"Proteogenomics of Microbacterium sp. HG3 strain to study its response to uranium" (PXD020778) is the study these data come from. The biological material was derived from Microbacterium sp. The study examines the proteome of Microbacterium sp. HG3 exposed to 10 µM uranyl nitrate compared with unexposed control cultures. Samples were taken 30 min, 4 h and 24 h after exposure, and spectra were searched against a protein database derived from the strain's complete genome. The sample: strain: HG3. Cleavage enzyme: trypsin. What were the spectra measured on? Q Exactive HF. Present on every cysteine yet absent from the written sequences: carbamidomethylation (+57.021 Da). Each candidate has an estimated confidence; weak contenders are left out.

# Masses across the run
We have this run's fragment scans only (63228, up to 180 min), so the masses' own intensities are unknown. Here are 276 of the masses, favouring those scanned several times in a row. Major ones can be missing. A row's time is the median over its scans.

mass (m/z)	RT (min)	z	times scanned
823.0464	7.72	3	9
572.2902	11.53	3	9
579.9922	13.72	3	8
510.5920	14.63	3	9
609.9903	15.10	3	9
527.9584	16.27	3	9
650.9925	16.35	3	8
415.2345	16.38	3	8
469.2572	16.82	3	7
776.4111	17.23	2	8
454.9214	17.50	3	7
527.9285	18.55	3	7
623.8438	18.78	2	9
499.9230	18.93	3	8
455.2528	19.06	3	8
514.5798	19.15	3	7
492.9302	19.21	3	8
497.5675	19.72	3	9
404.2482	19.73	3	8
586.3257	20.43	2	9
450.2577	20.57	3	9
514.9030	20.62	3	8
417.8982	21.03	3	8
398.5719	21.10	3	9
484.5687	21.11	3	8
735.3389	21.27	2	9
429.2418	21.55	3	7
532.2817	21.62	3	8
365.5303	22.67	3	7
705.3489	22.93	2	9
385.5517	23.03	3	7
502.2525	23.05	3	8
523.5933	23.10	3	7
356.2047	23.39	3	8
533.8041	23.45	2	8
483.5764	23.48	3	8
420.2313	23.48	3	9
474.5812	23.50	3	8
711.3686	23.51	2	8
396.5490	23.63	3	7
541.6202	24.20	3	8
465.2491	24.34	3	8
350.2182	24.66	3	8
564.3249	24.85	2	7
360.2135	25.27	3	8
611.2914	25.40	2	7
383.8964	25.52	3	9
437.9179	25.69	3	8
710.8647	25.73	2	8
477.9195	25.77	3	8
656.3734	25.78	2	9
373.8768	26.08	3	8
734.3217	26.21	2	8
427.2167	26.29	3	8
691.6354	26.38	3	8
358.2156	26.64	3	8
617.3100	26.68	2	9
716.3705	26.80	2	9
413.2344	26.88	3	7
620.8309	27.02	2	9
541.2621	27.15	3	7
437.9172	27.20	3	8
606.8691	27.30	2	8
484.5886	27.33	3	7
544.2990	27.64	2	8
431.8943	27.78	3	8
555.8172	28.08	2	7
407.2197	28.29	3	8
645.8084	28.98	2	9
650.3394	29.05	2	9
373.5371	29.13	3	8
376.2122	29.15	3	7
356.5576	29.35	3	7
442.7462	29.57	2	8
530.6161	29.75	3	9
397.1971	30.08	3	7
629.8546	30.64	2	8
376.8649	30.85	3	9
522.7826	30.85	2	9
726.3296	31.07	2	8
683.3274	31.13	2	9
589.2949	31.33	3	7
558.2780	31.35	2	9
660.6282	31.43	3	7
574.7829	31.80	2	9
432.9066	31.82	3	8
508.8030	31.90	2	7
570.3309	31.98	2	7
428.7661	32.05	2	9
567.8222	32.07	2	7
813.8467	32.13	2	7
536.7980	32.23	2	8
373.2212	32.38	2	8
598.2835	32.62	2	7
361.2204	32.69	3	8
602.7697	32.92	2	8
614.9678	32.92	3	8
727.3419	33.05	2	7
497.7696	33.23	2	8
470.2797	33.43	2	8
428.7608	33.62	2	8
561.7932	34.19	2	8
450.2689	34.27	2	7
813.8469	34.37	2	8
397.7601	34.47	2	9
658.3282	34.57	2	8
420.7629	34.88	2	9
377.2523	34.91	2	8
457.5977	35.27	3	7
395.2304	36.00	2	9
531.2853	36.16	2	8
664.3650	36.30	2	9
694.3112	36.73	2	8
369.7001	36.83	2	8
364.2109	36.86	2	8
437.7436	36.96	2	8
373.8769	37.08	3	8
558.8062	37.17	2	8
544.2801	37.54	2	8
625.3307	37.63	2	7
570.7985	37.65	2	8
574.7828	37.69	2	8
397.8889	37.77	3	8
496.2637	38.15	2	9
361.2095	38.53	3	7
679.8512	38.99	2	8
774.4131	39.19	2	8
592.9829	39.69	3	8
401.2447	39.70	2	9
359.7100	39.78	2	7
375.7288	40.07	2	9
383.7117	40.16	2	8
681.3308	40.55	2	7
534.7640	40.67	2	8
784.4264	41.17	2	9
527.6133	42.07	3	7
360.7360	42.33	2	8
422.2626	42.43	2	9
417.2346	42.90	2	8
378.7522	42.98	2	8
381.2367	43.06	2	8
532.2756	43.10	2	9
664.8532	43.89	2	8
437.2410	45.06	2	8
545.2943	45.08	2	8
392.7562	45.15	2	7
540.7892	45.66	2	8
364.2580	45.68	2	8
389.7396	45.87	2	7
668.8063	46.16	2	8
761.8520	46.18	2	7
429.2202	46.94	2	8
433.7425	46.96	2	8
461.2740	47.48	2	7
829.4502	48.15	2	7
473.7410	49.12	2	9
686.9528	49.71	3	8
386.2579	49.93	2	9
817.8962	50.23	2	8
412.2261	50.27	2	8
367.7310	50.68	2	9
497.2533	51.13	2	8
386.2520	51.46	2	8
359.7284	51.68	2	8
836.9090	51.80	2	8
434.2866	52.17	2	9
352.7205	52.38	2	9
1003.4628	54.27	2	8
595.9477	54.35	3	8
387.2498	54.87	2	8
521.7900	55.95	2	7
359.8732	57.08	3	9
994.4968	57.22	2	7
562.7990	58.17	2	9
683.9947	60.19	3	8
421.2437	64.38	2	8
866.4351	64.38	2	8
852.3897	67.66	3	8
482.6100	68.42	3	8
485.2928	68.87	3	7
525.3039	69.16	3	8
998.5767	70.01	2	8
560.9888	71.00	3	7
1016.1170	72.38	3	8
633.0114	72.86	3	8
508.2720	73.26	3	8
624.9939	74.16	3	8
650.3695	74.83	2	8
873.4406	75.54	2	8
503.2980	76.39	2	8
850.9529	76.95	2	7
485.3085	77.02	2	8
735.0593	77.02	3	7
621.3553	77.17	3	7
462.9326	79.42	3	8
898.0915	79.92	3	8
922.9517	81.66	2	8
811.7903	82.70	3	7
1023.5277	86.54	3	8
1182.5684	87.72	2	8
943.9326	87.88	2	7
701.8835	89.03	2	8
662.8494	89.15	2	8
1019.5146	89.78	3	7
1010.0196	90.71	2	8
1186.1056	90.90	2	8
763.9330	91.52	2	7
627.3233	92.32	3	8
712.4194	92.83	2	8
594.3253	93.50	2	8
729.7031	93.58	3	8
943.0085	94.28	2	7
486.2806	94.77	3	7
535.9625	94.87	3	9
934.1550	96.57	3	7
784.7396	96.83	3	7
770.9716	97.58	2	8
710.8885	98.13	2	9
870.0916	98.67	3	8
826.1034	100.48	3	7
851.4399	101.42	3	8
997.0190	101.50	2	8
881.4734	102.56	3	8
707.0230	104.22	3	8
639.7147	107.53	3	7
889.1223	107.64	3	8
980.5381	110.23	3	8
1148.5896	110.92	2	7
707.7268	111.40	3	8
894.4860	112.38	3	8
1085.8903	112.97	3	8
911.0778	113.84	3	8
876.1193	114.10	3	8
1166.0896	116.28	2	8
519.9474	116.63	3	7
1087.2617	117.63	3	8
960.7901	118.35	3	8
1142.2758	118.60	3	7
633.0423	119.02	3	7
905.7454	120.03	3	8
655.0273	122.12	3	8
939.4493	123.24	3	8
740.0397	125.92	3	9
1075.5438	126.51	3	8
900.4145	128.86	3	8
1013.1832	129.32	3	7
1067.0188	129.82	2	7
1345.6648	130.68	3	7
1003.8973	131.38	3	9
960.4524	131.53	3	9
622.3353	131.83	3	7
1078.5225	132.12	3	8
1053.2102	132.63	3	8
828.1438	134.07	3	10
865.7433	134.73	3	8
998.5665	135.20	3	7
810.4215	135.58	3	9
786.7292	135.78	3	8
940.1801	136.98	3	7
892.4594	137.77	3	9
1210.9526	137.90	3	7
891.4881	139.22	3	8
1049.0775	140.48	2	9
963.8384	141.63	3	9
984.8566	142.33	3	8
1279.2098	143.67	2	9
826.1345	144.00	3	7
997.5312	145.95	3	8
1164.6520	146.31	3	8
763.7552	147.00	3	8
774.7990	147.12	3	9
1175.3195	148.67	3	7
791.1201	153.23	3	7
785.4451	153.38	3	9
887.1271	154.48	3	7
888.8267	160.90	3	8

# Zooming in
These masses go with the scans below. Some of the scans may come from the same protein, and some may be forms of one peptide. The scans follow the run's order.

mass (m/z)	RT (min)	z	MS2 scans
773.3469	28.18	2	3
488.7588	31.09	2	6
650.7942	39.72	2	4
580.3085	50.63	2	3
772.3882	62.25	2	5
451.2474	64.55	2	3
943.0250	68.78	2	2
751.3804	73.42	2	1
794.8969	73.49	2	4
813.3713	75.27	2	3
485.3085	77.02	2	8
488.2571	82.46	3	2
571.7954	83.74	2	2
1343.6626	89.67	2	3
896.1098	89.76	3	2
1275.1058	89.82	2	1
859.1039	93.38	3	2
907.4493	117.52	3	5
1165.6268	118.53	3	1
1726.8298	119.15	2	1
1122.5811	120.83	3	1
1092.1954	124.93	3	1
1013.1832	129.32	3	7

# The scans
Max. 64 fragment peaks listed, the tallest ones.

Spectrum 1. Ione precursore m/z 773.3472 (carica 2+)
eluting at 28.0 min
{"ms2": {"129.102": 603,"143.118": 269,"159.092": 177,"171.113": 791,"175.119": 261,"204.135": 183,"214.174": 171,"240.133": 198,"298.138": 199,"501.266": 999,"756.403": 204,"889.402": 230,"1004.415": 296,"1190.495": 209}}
Likeliest peptide: VAANWDDDGTPAEKG
Estimated confidence: 90%
Identified fragments: 143.118 a2; 159.092 W immonium; 171.113 b2; 204.135 y2; 298.138 int(PAE); 501.266 y5; 1004.415 y10; 1190.495 y11

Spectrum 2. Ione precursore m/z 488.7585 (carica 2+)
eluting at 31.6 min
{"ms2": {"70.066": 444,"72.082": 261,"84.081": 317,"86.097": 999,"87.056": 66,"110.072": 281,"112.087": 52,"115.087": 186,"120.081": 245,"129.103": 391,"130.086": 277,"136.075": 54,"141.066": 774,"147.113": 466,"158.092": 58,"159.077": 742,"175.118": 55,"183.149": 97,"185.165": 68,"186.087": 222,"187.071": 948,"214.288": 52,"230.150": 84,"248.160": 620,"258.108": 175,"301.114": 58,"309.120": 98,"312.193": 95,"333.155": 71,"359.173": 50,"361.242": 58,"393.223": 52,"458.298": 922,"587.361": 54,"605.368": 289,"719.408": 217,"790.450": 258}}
Likeliest peptide: ADANFPITK
Estimated confidence: 99%
From: Aspartate ammonia-lyase (PWF71_09765, A0AAJ5V9R9, Microbacterium maritypicum)
Identified fragments: 70.066 P immonium; 84.081 K-17 immonium; 86.097 L/I immonium; 87.056 N immonium; 120.081 F immonium; 129.103 y1-18; 130.086 y1-17; 147.113 y1; 158.092 int(AN-28); 159.077 a2; 186.087 int(AN); 187.071 b2; 230.150 y2-18; 248.160 y2; 258.108 b3; 301.114 int(DAN); 312.193 int(PIT); 333.155 int(ANF); 359.173 int(NFP); 361.242 y3; 458.298 y4; 587.361 y5-18; 605.368 y5; 719.408 y6; 790.450 y7

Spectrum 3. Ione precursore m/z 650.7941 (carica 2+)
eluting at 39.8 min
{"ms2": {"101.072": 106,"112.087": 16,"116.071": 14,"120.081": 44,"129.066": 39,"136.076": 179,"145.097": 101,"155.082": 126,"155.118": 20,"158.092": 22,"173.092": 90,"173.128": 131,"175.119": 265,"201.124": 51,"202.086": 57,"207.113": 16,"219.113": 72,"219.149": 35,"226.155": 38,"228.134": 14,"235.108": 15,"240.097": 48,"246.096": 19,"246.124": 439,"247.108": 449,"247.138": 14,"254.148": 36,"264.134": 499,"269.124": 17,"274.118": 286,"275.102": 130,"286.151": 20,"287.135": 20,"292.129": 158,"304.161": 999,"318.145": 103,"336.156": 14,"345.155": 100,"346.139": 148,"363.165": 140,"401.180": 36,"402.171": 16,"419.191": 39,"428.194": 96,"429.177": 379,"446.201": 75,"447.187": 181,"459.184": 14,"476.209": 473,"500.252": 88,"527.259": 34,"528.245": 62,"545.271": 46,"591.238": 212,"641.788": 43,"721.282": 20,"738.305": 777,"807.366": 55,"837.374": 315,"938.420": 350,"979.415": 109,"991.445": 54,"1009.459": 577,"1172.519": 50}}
Likeliest peptide: QYATVFDGDER
Estimated confidence: 99%
From: Aconitate hydratase A (F6W70_08850, A0AAD3X587, Microbacterium maritypicum)
Identified fragments: 101.072 a1; 112.087 R-17 immonium; 120.081 F immonium; 136.076 Y immonium; 145.097 int(AT-28); 155.082 int(AT-18); 158.092 y1-17; 173.092 int(AT); 173.128 int(TV-28); 175.119 y1; 201.124 int(TV); 207.113 int(YA-28); 235.108 int(YA); 264.134 a2; 274.118 b2-18; 275.102 b2-17; 286.151 y2-18; 287.135 y2-17; 292.129 b2; 304.161 y2; 318.145 int(YAT-18); 336.156 int(YAT); 345.155 b3-18; 346.139 b3-17; 363.165 b3; 401.180 y3-18; 419.191 y3; 446.201 b4-18; 447.187 b4-17; 459.184 y4-17; 476.209 y4; 545.271 b5-18; 591.238 y5; 641.788 precursor-18(2+); 721.282 y6-17; 738.305 y6; 807.366 b7-18; 837.374 y7; 938.420 y8; 979.415 b9-18; 991.445 y9-18; 1009.459 y9; 1172.519 y10

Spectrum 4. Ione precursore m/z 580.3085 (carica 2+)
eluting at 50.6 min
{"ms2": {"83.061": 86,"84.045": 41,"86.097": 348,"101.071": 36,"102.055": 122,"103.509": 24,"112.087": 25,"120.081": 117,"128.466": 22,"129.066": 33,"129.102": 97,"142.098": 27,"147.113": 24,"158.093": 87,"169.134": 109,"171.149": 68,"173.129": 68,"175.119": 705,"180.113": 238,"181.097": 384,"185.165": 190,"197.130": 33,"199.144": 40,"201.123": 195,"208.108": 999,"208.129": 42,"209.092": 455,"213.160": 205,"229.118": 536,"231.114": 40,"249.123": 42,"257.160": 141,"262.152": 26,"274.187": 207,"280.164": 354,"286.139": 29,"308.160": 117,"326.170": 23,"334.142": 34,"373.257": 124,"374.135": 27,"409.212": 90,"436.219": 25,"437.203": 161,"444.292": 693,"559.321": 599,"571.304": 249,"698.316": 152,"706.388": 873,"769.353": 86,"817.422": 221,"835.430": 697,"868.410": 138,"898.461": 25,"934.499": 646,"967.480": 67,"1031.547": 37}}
Likeliest peptide: QPVEFDAVVR
Estimated confidence: 99%
From: Aconitate hydratase A (F6W70_08850, A0AAD3X587, Microbacterium maritypicum)
Identified fragments: 84.045 E-18 immonium; 101.071 a1; 102.055 E immonium; 112.087 R-17 immonium; 120.081 F immonium; 158.093 y1-17; 169.134 int(PV-28); 171.149 int(VV-28); 175.119 y1; 197.130 int(PV); 199.144 int(VV); 201.123 int(VE-28); 208.108 b2-18; 209.092 b2-17; 229.118 int(VE); 257.160 y2-17; 274.187 y2; 280.164 y5(2+); 286.139 int(DAV); 308.160 b3-17; 326.170 int(PVE); 334.142 int(FDA); 373.257 y3; 409.212 y7-18(2+); 436.219 b4-18; 437.203 b4-17; 444.292 y4; 559.321 y5; 571.304 precursor-18(2+); 698.316 b6-18; 706.388 y6; 769.353 b7-18; 817.422 y7-18; 835.430 y7; 934.499 y8; 967.480 b9-18; 1031.547 y9

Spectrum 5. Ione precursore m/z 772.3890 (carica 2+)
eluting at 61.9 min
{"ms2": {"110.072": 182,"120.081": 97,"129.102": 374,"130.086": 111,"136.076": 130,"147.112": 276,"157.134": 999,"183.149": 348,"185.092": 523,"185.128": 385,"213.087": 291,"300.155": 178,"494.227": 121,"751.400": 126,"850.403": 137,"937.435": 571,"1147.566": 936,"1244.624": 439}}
Likeliest peptide: AIDPPISIQDSMEK
Estimated confidence: 99%
From: SPFH/Band 7/PHB domain protein (NMQ05_09130, A0ACD4BBE4, Microbacterium maritypicum)
Identified fragments: 129.102 y1-18; 130.086 y1-17; 147.112 y1; 157.134 a2; 185.092 int(DP-28); 185.128 b2; 213.087 int(DP); 300.155 b3; 494.227 y4; 850.403 y7; 937.435 y8; 1147.566 y10; 1244.624 y11

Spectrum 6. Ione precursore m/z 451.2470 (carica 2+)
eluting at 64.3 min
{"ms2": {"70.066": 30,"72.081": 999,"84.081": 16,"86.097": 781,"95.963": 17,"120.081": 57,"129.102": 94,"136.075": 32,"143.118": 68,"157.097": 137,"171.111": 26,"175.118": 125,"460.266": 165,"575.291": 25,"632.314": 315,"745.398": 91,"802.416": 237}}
Likeliest peptide: VGLGDWVR
Estimated confidence: 99%
Identified fragments: 72.081 V immonium; 86.097 L/I immonium; 129.102 a2; 143.118 int(GL-28); 157.097 b2; 171.111 int(GL); 175.118 y1; 460.266 y3; 575.291 y4; 632.314 y5; 745.398 y6; 802.416 y7

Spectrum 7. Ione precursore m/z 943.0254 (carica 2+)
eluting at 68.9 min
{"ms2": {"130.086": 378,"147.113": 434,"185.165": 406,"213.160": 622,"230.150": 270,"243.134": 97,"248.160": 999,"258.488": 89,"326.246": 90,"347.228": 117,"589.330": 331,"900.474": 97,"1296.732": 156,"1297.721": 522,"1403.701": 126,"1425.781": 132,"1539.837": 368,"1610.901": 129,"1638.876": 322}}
Likeliest peptide: VLLENLLRTEDGANVTK
Estimated confidence: 90%
From: Aconitate hydratase A (F6W70_08850, A0AAD3X587, Microbacterium maritypicum)
Identified fragments: 130.086 y1-17; 147.113 y1; 185.165 a2; 213.160 b2; 230.150 y2-18; 243.134 int(LE); 248.160 y2; 326.246 b3; 347.228 y3; 589.330 y6; 1296.732 b11

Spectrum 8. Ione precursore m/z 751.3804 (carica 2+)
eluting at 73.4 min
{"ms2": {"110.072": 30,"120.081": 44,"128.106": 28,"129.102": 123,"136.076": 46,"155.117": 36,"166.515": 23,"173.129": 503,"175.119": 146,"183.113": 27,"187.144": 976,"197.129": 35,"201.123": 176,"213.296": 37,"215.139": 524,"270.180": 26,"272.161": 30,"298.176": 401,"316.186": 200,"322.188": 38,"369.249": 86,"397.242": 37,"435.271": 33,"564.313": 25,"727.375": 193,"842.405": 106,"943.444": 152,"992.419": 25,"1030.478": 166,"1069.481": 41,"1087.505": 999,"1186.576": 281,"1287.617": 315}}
Likeliest peptide: TLTVGSTDYEIFR
Estimated confidence: 99%
From: Aconitate hydratase A (F6W70_08850, A0AAD3X587, Microbacterium maritypicum)
Identified fragments: 120.081 F immonium; 136.076 Y immonium; 173.129 int(TV-28); 175.119 y1; 183.113 int(TV-18); 187.144 a2; 197.129 b2-18; 201.123 int(TV); 215.139 b2; 298.176 b3-18; 316.186 b3; 322.188 y2; 397.242 b4-18; 435.271 y3; 564.313 y4; 727.375 y5; 842.405 y6; 943.444 y7; 1030.478 y8; 1069.481 y9-18; 1087.505 y9; 1186.576 y10; 1287.617 y11

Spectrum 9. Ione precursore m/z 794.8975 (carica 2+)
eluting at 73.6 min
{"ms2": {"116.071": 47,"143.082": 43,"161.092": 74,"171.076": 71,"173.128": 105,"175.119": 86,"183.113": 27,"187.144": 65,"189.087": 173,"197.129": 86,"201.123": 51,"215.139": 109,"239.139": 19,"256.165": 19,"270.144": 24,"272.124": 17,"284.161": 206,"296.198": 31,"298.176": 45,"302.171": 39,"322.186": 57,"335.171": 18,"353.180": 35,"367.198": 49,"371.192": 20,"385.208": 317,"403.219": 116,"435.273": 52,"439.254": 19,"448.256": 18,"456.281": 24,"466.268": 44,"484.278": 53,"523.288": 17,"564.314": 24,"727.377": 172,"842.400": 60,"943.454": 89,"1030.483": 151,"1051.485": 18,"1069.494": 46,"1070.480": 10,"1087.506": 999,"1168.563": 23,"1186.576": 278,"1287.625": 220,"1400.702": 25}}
Compared with scan 8, the neutral mass is about 87.03 Da heavier. The peaks in common include that scan's y4, y5, y6, y7, y8, y9, y10 and y11. Shifted by that mass: scan 8's b2 to 302.171 (b3 here), b3 to 403.219 (b4 here).
Likeliest peptide: STLTVGSTDYEIFR
Estimated confidence: 99%
From: Aconitate hydratase A (F6W70_08850, A0AAD3X587, Microbacterium maritypicum)
Identified fragments: 161.092 a2; 171.076 b2-18; 173.128 int(TV-28); 175.119 y1; 183.113 int(TV-18); 187.144 int(TL-28); 189.087 b2; 197.129 int(TL-18); 201.123 int(TV); 215.139 int(TL); 284.161 b3-18; 302.171 b3; 322.186 y2; 385.208 b4-18; 403.219 b4; 435.273 y3; 484.278 b5-18; 564.314 y4; 727.377 y5; 842.400 y6; 943.454 y7; 1030.483 y8; 1069.494 y9-18; 1070.480 y9-17; 1087.506 y9; 1168.563 y10-18; 1186.576 y10; 1287.625 y11; 1400.702 y12

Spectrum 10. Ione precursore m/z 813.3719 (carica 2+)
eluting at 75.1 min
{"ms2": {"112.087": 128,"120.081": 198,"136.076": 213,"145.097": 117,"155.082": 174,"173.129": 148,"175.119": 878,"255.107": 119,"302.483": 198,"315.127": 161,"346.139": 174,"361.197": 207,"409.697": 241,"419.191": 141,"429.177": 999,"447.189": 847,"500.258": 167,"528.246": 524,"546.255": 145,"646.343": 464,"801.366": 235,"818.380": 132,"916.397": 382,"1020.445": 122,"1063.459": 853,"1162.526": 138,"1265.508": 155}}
Likeliest peptide: (-17.03)-QYATVFDGDERWR
Estimated confidence: 99%
From: Aconitate hydratase A (F6W70_08850, A0AAD3X587, Microbacterium maritypicum)
Identified fragments: 112.087 R-17 immonium; 120.081 F immonium; 136.076 Y immonium; 175.119 y1; 346.139 b3; 361.197 y2; 409.697 y6(2+); 419.191 a4; 429.177 b4-18; 447.189 b4; 528.246 b5-18; 546.255 b5; 646.343 y4; 801.366 y6-17; 818.380 y6; 916.397 y7-17; 1063.459 y8-17; 1162.526 y9-17

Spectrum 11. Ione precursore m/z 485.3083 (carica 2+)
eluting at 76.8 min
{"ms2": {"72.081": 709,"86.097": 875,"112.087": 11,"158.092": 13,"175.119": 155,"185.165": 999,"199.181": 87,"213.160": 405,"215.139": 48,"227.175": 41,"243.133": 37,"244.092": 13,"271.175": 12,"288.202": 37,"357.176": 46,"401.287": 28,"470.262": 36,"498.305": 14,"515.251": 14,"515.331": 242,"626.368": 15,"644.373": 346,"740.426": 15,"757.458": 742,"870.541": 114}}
Likeliest peptide: VLLENLLR
Estimated confidence: 99%
From: Aconitate hydratase A (F6W70_08850, A0AAD3X587, Microbacterium maritypicum)
Identified fragments: 72.081 V immonium; 86.097 L/I immonium; 112.087 R-17 immonium; 158.092 y1-17; 175.119 y1; 185.165 a2; 199.181 int(LL-28); 213.160 b2; 215.139 int(LE-28); 227.175 int(LL); 243.133 int(LE); 244.092 int(EN); 271.175 y2-17; 288.202 y2; 357.176 int(LEN); 401.287 y3; 470.262 int(LLEN); 498.305 y4-17; 515.331 y4; 626.368 y5-18; 644.373 y5; 740.426 y6-17; 757.458 y6; 870.541 y7

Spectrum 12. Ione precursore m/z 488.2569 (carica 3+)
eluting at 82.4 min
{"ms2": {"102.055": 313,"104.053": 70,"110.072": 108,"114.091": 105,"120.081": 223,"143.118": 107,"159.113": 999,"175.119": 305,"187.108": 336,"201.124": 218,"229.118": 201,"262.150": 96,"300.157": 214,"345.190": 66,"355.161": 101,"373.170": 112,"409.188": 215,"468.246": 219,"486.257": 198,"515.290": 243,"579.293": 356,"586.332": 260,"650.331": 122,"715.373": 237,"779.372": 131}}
Likeliest peptide: SVADLVVEAGLM(+15.99)SR
Estimated confidence: 99%
From: Aspartate ammonia-lyase (PWF71_09765, A0AAJ5V9R9, Microbacterium maritypicum)
Identified fragments: 102.055 E immonium; 104.053 M immonium; 159.113 a2; 175.119 y1; 187.108 b2; 201.124 int(DL-28); 229.118 int(DL); 262.150 y2; 300.157 int(ADL); 345.190 y3-64; 355.161 b4-18; 373.170 b4; 409.188 y3; 468.246 b5-18; 486.257 b5; 515.290 y5-64; 579.293 y5; 586.332 y6-64; 650.331 y6; 715.373 y7-64; 779.372 y7

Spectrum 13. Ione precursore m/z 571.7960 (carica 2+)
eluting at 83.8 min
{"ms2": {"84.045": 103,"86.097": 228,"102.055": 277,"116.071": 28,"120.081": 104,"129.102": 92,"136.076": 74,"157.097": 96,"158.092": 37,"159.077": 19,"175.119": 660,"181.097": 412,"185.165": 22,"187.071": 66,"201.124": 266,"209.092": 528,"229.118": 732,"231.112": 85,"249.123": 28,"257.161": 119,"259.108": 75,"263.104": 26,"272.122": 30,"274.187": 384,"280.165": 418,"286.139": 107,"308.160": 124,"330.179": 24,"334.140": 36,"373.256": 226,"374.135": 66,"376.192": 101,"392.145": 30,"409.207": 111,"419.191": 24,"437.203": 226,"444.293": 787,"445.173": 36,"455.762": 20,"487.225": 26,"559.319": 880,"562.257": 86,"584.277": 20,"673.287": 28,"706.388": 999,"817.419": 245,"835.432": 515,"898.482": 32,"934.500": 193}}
Against scan 4, this peptide measures about 17.02 Da lighter. Shared peaks include scan 4's y2, y3, y4, y5, y5(2+), y6, y7 and y8.
Likeliest peptide: (-17.03)-QPVEFDAVVR
Estimated confidence: 99%
From: Aconitate hydratase A (F6W70_08850, A0AAD3X587, Microbacterium maritypicum)
Identified fragments: 84.045 a1; 102.055 E immonium; 120.081 F immonium; 158.092 y1-17; 159.077 int(DA-28); 175.119 y1; 181.097 a2; 187.071 int(DA); 201.124 int(VE-28); 209.092 b2; 229.118 int(VE); 257.161 y2-17; 263.104 int(FD); 274.187 y2; 280.165 y5(2+); 286.139 int(DAV); 308.160 b3; 334.140 int(FDA); 373.256 y3; 374.135 int(EFD-18); 392.145 int(EFD); 409.207 a4; 419.191 b4-18; 437.203 b4; 444.293 y4; 559.319 y5; 584.277 b5; 706.388 y6; 817.419 y7-18; 835.432 y7; 934.500 y8

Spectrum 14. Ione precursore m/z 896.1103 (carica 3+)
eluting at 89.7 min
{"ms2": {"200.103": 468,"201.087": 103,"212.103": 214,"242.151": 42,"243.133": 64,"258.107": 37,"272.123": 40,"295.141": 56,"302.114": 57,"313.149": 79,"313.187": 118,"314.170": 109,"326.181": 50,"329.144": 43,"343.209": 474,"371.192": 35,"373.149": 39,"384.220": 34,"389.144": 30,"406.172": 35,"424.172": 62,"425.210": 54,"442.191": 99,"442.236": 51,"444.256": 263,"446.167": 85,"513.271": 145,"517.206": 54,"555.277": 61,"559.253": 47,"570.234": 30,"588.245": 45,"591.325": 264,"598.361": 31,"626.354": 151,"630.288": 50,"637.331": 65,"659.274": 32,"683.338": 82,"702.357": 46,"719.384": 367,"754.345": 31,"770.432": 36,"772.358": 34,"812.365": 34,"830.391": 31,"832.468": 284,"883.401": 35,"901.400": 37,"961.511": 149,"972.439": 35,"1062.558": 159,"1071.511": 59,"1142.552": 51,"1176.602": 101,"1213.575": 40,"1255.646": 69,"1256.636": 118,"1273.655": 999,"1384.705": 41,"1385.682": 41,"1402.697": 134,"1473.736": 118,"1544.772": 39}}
Likeliest peptide: AQIEALGSWDAAAEPNTEIQFTPAR
Estimated confidence: 99%
From: Aconitate hydratase A (F6W70_08850, A0AAD3X587, Microbacterium maritypicum)
Identified fragments: 200.103 b2; 201.087 int(EA); 212.103 int(PN); 242.151 int(QI); 243.133 int(IE); 258.107 int(DAA); 272.123 int(AAE); 295.141 int(PNT-18); 302.114 int(WD); 313.149 int(PNT); 313.187 b3; 314.170 int(IEA); 326.181 y3-17; 329.144 int(DAAA); 343.209 y3; 371.192 int(QIE); 373.149 int(WDA); 389.144 int(SWD); 442.191 int(EPNT); 444.256 y4; 446.167 int(GSWD); 513.271 b5; 555.277 int(PNTEI); 591.325 y5; 626.354 b6; 637.331 y11(2+); 683.338 int(PNTEIQ); 702.357 y6-17; 719.384 y6; 832.468 y7; 961.511 y8; 1062.558 y9; 1071.511 b10; 1142.552 b11; 1176.602 y10; 1213.575 b12; 1255.646 y11-18; 1256.636 y11-17; 1273.655 y11; 1385.682 y12-17; 1402.697 y12; 1473.736 y13; 1544.772 y14

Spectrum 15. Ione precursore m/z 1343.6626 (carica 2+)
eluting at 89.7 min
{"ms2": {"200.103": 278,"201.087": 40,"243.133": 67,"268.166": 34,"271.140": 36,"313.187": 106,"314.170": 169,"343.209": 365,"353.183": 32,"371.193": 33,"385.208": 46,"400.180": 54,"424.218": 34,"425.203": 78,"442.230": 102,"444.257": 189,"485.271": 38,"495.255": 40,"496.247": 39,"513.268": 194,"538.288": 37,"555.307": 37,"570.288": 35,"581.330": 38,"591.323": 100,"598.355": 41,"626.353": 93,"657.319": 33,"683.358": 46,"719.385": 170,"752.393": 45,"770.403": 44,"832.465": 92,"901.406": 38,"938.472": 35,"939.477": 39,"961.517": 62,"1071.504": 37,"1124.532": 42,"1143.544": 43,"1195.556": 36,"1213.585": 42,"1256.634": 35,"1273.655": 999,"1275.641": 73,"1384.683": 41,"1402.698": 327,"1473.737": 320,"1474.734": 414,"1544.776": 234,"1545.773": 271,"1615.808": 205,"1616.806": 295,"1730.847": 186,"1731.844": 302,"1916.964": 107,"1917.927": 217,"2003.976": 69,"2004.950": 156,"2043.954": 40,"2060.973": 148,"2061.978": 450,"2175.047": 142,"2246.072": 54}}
Same neutral mass as scan 14, in a different charge state and at about the same time. The peaks in common include that scan's y5, y6, y7, y8, y11, y12, y13 and y14.
Likeliest peptide: AQIEALGSWDAAAEPNTEIQFTPAR
Estimated confidence: 99%
From: Aconitate hydratase A (F6W70_08850, A0AAD3X587, Microbacterium maritypicum)
Identified fragments: 200.103 b2; 201.087 int(EA); 243.133 int(IE); 313.187 b3; 314.170 int(IEA); 343.209 y3; 353.183 int(QIE-18); 371.193 int(QIE); 424.218 b4-18; 425.203 b4-17; 442.230 b4; 444.257 y4; 485.271 a5; 495.255 b5-18; 513.268 b5; 591.323 y5; 598.355 a6; 626.353 b6; 719.385 y6; 752.393 b8-18; 770.403 b8; 832.465 y7; 938.472 b9-18; 939.477 b9-18 isotope; 961.517 y8; 1071.504 b10; 1124.532 b11-18; 1213.585 b12; 1256.634 y11-17; 1273.655 y11; 1384.683 y12-18; 1402.698 y12; 1473.737 y13; 1474.734 y13 isotope; 1544.776 y14; 1545.773 y14 isotope; 1615.808 y15; 1616.806 y15 isotope; 1730.847 y16; 1731.844 y16 isotope; 2043.954 y19-17; 2060.973 y19

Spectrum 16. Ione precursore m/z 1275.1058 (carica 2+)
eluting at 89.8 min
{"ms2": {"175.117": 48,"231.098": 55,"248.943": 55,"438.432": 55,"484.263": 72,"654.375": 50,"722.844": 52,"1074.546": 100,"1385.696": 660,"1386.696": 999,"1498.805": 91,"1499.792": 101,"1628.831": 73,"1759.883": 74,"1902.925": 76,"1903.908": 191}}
Likeliest peptide: TETDSLGSMEIPVDAYWGIHTAR
Estimated confidence: 90%
From: Aspartate ammonia-lyase (PWF71_09765, A0AAJ5V9R9, Microbacterium maritypicum)
Identified fragments: 175.117 y1; 231.098 b2; 484.263 y4; 654.375 y6; 1074.546 y9; 1385.696 y12; 1386.696 y12 isotope; 1498.805 y13; 1902.925 y17

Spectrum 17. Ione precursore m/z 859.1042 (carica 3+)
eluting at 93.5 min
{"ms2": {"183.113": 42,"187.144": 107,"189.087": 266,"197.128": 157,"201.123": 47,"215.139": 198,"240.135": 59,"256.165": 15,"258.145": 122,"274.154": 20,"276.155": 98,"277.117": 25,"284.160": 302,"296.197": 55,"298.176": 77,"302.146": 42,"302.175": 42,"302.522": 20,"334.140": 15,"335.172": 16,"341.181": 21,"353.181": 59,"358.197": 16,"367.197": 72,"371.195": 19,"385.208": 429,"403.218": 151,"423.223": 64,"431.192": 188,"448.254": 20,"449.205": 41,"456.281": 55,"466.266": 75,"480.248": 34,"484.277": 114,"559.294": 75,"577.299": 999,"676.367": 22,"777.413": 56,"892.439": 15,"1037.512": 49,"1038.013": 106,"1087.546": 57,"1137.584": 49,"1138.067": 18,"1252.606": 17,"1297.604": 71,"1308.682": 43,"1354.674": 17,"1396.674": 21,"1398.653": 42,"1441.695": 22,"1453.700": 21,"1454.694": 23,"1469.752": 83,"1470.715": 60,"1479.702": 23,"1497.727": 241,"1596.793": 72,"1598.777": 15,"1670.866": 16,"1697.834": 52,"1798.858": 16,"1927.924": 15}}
Against scan 9, the neutral mass is about 986.51 Da heavier. Recurring here: scan 9's b2, b3 and b4. Shifted by that mass: scan 9's y2 to 1308.682 (y11 here).
Likeliest peptide: STLTVGSTDYEIFRIDTVPGFEK
Estimated confidence: 99%
From: Aconitate hydratase A (F6W70_08850, A0AAD3X587, Microbacterium maritypicum)
Identified fragments: 183.113 int(TV-18); 187.144 int(TL-28); 189.087 b2; 197.128 int(VP); 201.123 int(TV); 215.139 int(TL); 258.145 y2-18; 276.155 y2; 277.117 int(FE); 284.160 b3-18; 298.176 int(TVP); 302.175 b3; 334.140 int(GFE); 385.208 b4-18; 403.218 b4; 423.223 y3; 431.192 int(PGFE); 480.248 y4; 484.277 b5-18; 559.294 y5-18; 577.299 y5; 676.367 y6; 777.413 y7; 892.439 y8; 1037.512 y18(2+); 1038.013 y18(2+) isotope; 1137.584 y20(2+); 1308.682 y11; 1396.674 b13-18; 1798.858 b16

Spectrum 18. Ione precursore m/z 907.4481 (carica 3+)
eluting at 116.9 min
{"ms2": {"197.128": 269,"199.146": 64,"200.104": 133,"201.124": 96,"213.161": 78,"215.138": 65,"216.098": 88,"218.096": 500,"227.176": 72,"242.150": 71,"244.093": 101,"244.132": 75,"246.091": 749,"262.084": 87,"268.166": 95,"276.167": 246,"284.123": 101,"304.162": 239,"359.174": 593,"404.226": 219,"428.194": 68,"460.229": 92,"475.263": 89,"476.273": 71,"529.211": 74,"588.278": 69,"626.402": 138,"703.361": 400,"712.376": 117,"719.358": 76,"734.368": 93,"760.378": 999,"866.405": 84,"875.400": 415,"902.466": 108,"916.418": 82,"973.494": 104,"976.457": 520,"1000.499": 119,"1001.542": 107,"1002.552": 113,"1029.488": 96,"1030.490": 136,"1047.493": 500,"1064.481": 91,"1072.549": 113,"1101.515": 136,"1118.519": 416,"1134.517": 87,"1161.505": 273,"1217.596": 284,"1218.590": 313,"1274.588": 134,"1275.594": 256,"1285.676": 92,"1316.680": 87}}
Likeliest peptide: unassigned

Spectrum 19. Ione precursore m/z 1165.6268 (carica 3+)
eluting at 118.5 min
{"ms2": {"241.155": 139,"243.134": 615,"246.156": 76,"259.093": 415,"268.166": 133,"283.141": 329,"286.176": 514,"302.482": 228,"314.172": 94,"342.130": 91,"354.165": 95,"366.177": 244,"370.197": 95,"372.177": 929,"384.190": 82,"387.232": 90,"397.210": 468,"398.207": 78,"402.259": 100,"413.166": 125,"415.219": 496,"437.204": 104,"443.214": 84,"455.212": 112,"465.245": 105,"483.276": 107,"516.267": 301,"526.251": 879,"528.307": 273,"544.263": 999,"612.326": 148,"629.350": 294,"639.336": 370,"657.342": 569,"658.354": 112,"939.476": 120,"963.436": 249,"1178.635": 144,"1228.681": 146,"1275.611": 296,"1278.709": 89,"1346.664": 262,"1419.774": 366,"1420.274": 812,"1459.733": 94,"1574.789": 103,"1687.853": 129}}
Likeliest peptide: TALEELPNATVGAGTPVVEALVSTGLVSSLSEARR
Estimated confidence: 60%
Identified fragments: 243.134 int(LE); 259.093 int(EE); 268.166 b3-18; 283.141 int(PNA); 286.176 b3; 314.172 int(ALE); 354.165 int(LEE-18); 372.177 int(LEE); 384.190 int(PNAT); 397.210 b4-18; 402.259 y3; 415.219 b4; 443.214 int(ALEE); 516.267 a5; 526.251 b5-18; 544.263 b5; 629.350 y12-18(2+); 639.336 b6-18; 657.342 b6; 939.476 b9; 1178.635 y24(2+); 1278.709 y26(2+); 1419.774 y29(2+); 1420.274 y29(2+) isotope
Likely co-fragmented peptide: SEVGSLALDLAGGVVGETLSDDAR (2+, m/z 1166.09): 246.156 y2; 963.436 y9; 1275.611 y13; 1346.664 y14; 1459.733 y15; 1687.853 y17

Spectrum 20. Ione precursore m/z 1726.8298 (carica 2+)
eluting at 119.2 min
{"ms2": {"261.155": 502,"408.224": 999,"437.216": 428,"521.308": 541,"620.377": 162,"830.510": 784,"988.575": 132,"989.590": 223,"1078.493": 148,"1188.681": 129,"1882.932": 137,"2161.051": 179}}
Likeliest peptide: DFTLPGGPQSYIYDASM(+15.99)NYQAEGTPLVIFGGK
Estimated confidence: 55%
From: Aconitate hydratase A (F6W70_08850, A0AAD3X587, Microbacterium maritypicum), if the peptide is right
Identified fragments: 261.155 y3; 408.224 y4; 437.216 int(PGGPQ); 521.308 y5; 620.377 y6; 830.510 y8; 988.575 y10

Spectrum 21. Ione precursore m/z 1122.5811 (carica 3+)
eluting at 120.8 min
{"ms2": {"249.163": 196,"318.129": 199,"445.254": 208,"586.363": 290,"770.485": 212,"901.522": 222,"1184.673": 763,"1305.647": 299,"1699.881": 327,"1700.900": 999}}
Likeliest peptide: YILDNGAVTLAAITSCTNTSNPSVMIAAGLVAR picked at isotope +1
Estimated confidence: 35%
Lower-ranked matches: YILDN(+0.98)GAVTLAAITSCTNTSNPSVMIAAGLVAR (15%)
Either deamidation, or the instrument picked a heavier isotope.
From: Aconitate hydratase A (F6W70_08850, A0AAD3X587, Microbacterium maritypicum), if the peptide is right
Identified fragments under the best match: 249.163 a2; 586.363 y6; 770.485 y8; 901.522 y9; 1184.673 y12

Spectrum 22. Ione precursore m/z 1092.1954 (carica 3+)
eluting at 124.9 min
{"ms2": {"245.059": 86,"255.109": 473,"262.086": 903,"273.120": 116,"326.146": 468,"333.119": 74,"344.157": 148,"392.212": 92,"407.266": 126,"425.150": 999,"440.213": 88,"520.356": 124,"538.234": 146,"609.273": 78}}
Likeliest peptide: M(+15.99)NYLASPPLVIAYALAGSMHFDFEN(+0.98)DALGK picked at isotope +2
Estimated confidence: 45%
Lower-ranked matches: M(+15.99)NYLASPPLVIAYALAGSMHFDFENDALGK picked at isotope +3 (15%)
Either deamidation, or the instrument picked a heavier isotope.
From: Aconitate hydratase A (F6W70_08850, A0AAD3X587, Microbacterium maritypicum), if the peptide is right
Identified fragments under the best match: 245.059 b2-17; 262.086 b2; 407.266 int(PPLV); 425.150 b3; 538.234 b4; 609.273 b5

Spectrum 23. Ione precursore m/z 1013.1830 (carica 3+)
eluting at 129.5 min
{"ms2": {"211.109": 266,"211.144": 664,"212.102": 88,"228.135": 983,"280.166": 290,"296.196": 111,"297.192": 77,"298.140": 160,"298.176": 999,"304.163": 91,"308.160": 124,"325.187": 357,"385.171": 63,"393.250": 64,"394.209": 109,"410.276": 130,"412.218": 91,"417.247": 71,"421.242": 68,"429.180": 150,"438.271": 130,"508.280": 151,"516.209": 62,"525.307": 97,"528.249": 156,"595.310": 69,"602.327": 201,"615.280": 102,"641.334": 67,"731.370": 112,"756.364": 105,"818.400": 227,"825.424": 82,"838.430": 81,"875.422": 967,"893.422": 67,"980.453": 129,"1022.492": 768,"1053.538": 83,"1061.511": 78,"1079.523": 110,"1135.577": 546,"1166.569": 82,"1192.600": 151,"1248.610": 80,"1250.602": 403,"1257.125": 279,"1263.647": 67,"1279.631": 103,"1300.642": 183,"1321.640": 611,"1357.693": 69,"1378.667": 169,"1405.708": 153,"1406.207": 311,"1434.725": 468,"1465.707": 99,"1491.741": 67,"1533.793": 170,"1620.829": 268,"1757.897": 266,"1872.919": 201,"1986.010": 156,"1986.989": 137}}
Likeliest peptide: INPLSPAEMVIDHSVIADLFGSENALER
Estimated confidence: 99%
From: Aconitate hydratase A (F6W70_08850, A0AAD3X587, Microbacterium maritypicum)
Identified fragments: 211.109 b2-17; 211.144 int(PL); 212.102 int(NP); 228.135 b2; 280.166 int(PLS-18); 297.192 a3; 298.140 int(PAE); 298.176 int(PLS); 304.163 y2; 308.160 b3-17; 325.187 b3; 385.171 int(SPAE); 410.276 a4; 412.218 int(NPLS); 417.247 y3; 421.242 b4-17; 429.180 int(PAEM); 438.271 b4; 508.280 b5-17; 525.307 b5; 528.249 int(PAEMV); 595.310 int(PLSPAE); 602.327 y5; 641.334 int(PAEMVI); 731.370 y6; 818.400 y7; 875.422 y8; 1022.492 y9; 1135.577 y10; 1248.610 y23-17(2+); 1250.602 y11; 1257.125 y23(2+); 1300.642 y24(2+); 1321.640 y12; 1405.708 y26(2+); 1406.207 y26(2+) isotope; 1434.725 y13; 1533.793 y14; 1620.829 y15; 1757.897 y16; 1872.919 y17; 1986.010 y18

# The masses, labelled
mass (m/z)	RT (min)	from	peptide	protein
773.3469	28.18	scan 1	VAANWDDDGTPAEKG	-
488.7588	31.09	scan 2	ADANFPITK	Aspartate ammonia-lyase (A0AAJ5V9R9)
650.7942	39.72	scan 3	QYATVFDGDER	Aconitate hydratase A (A0AAD3X587)
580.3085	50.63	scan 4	QPVEFDAVVR	Aconitate hydratase A (A0AAD3X587)
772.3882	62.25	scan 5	AIDPPISIQDSMEK	SPFH/Band 7/PHB domain protein (A0ACD4BBE4)
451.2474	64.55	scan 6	VGLGDWVR	-
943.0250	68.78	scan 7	VLLENLLRTEDGANVTK	Aconitate hydratase A (A0AAD3X587)
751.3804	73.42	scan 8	TLTVGSTDYEIFR	Aconitate hydratase A (A0AAD3X587)
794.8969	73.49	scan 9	STLTVGSTDYEIFR	Aconitate hydratase A (A0AAD3X587)
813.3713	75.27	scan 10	(-17.03)-QYATVFDGDERWR	Aconitate hydratase A (A0AAD3X587)
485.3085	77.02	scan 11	VLLENLLR	Aconitate hydratase A (A0AAD3X587)
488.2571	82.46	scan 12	SVADLVVEAGLM(+15.99)SR	Aspartate ammonia-lyase (A0AAJ5V9R9)
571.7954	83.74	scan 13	(-17.03)-QPVEFDAVVR	Aconitate hydratase A (A0AAD3X587)
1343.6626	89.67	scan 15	AQIEALGSWDAAAEPNTEIQFTPAR	Aconitate hydratase A (A0AAD3X587)
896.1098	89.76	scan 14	AQIEALGSWDAAAEPNTEIQFTPAR	Aconitate hydratase A (A0AAD3X587)
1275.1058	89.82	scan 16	TETDSLGSMEIPVDAYWGIHTAR	Aspartate ammonia-lyase (A0AAJ5V9R9)
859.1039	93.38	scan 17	STLTVGSTDYEIFRIDTVPGFEK	Aconitate hydratase A (A0AAD3X587)
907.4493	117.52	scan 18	no label	-
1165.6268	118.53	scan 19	TALEELPNATVGAGTPVVEALVSTGLVSSLSEARR (uncertain)	-
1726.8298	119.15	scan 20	DFTLPGGPQSYIYDASM(+15.99)NYQAEGTPLVIFGGK (uncertain)	Aconitate hydratase A (A0AAD3X587), if the peptide is right
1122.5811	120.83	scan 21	YILDNGAVTLAAITSCTNTSNPSVMIAAGLVAR picked at isotope +1 (only a guess)	Aconitate hydratase A (A0AAD3X587), if the peptide is right
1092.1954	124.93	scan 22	M(+15.99)NYLASPPLVIAYALAGSMHFDFEN(+0.98)DALGK picked at isotope +2 (only a guess)	Aconitate hydratase A (A0AAD3X587), if the peptide is right
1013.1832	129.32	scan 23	INPLSPAEMVIDHSVIADLFGSENALER	Aconitate hydratase A (A0AAD3X587)

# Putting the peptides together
- Scans 2, 12 and 16: 3 peptides of Aspartate ammonia-lyase (PWF71_09765, A0AAJ5V9R9, Microbacterium maritypicum). These scans cover residues 11-42 and 440-453 of its 486 residues.
- Scans 3, 4, 7, 8, 9, 10, 11, 13, 14, 15, 17 and 23: 10 peptides of Aconitate hydratase A (F6W70_08850, A0AAD3X587, Microbacterium maritypicum). These scans cover residues 11-33, 40-81, 113-140, 647-659 and 911-920 of its 944 residues. Scans 20, 21 and 22 may belong here too.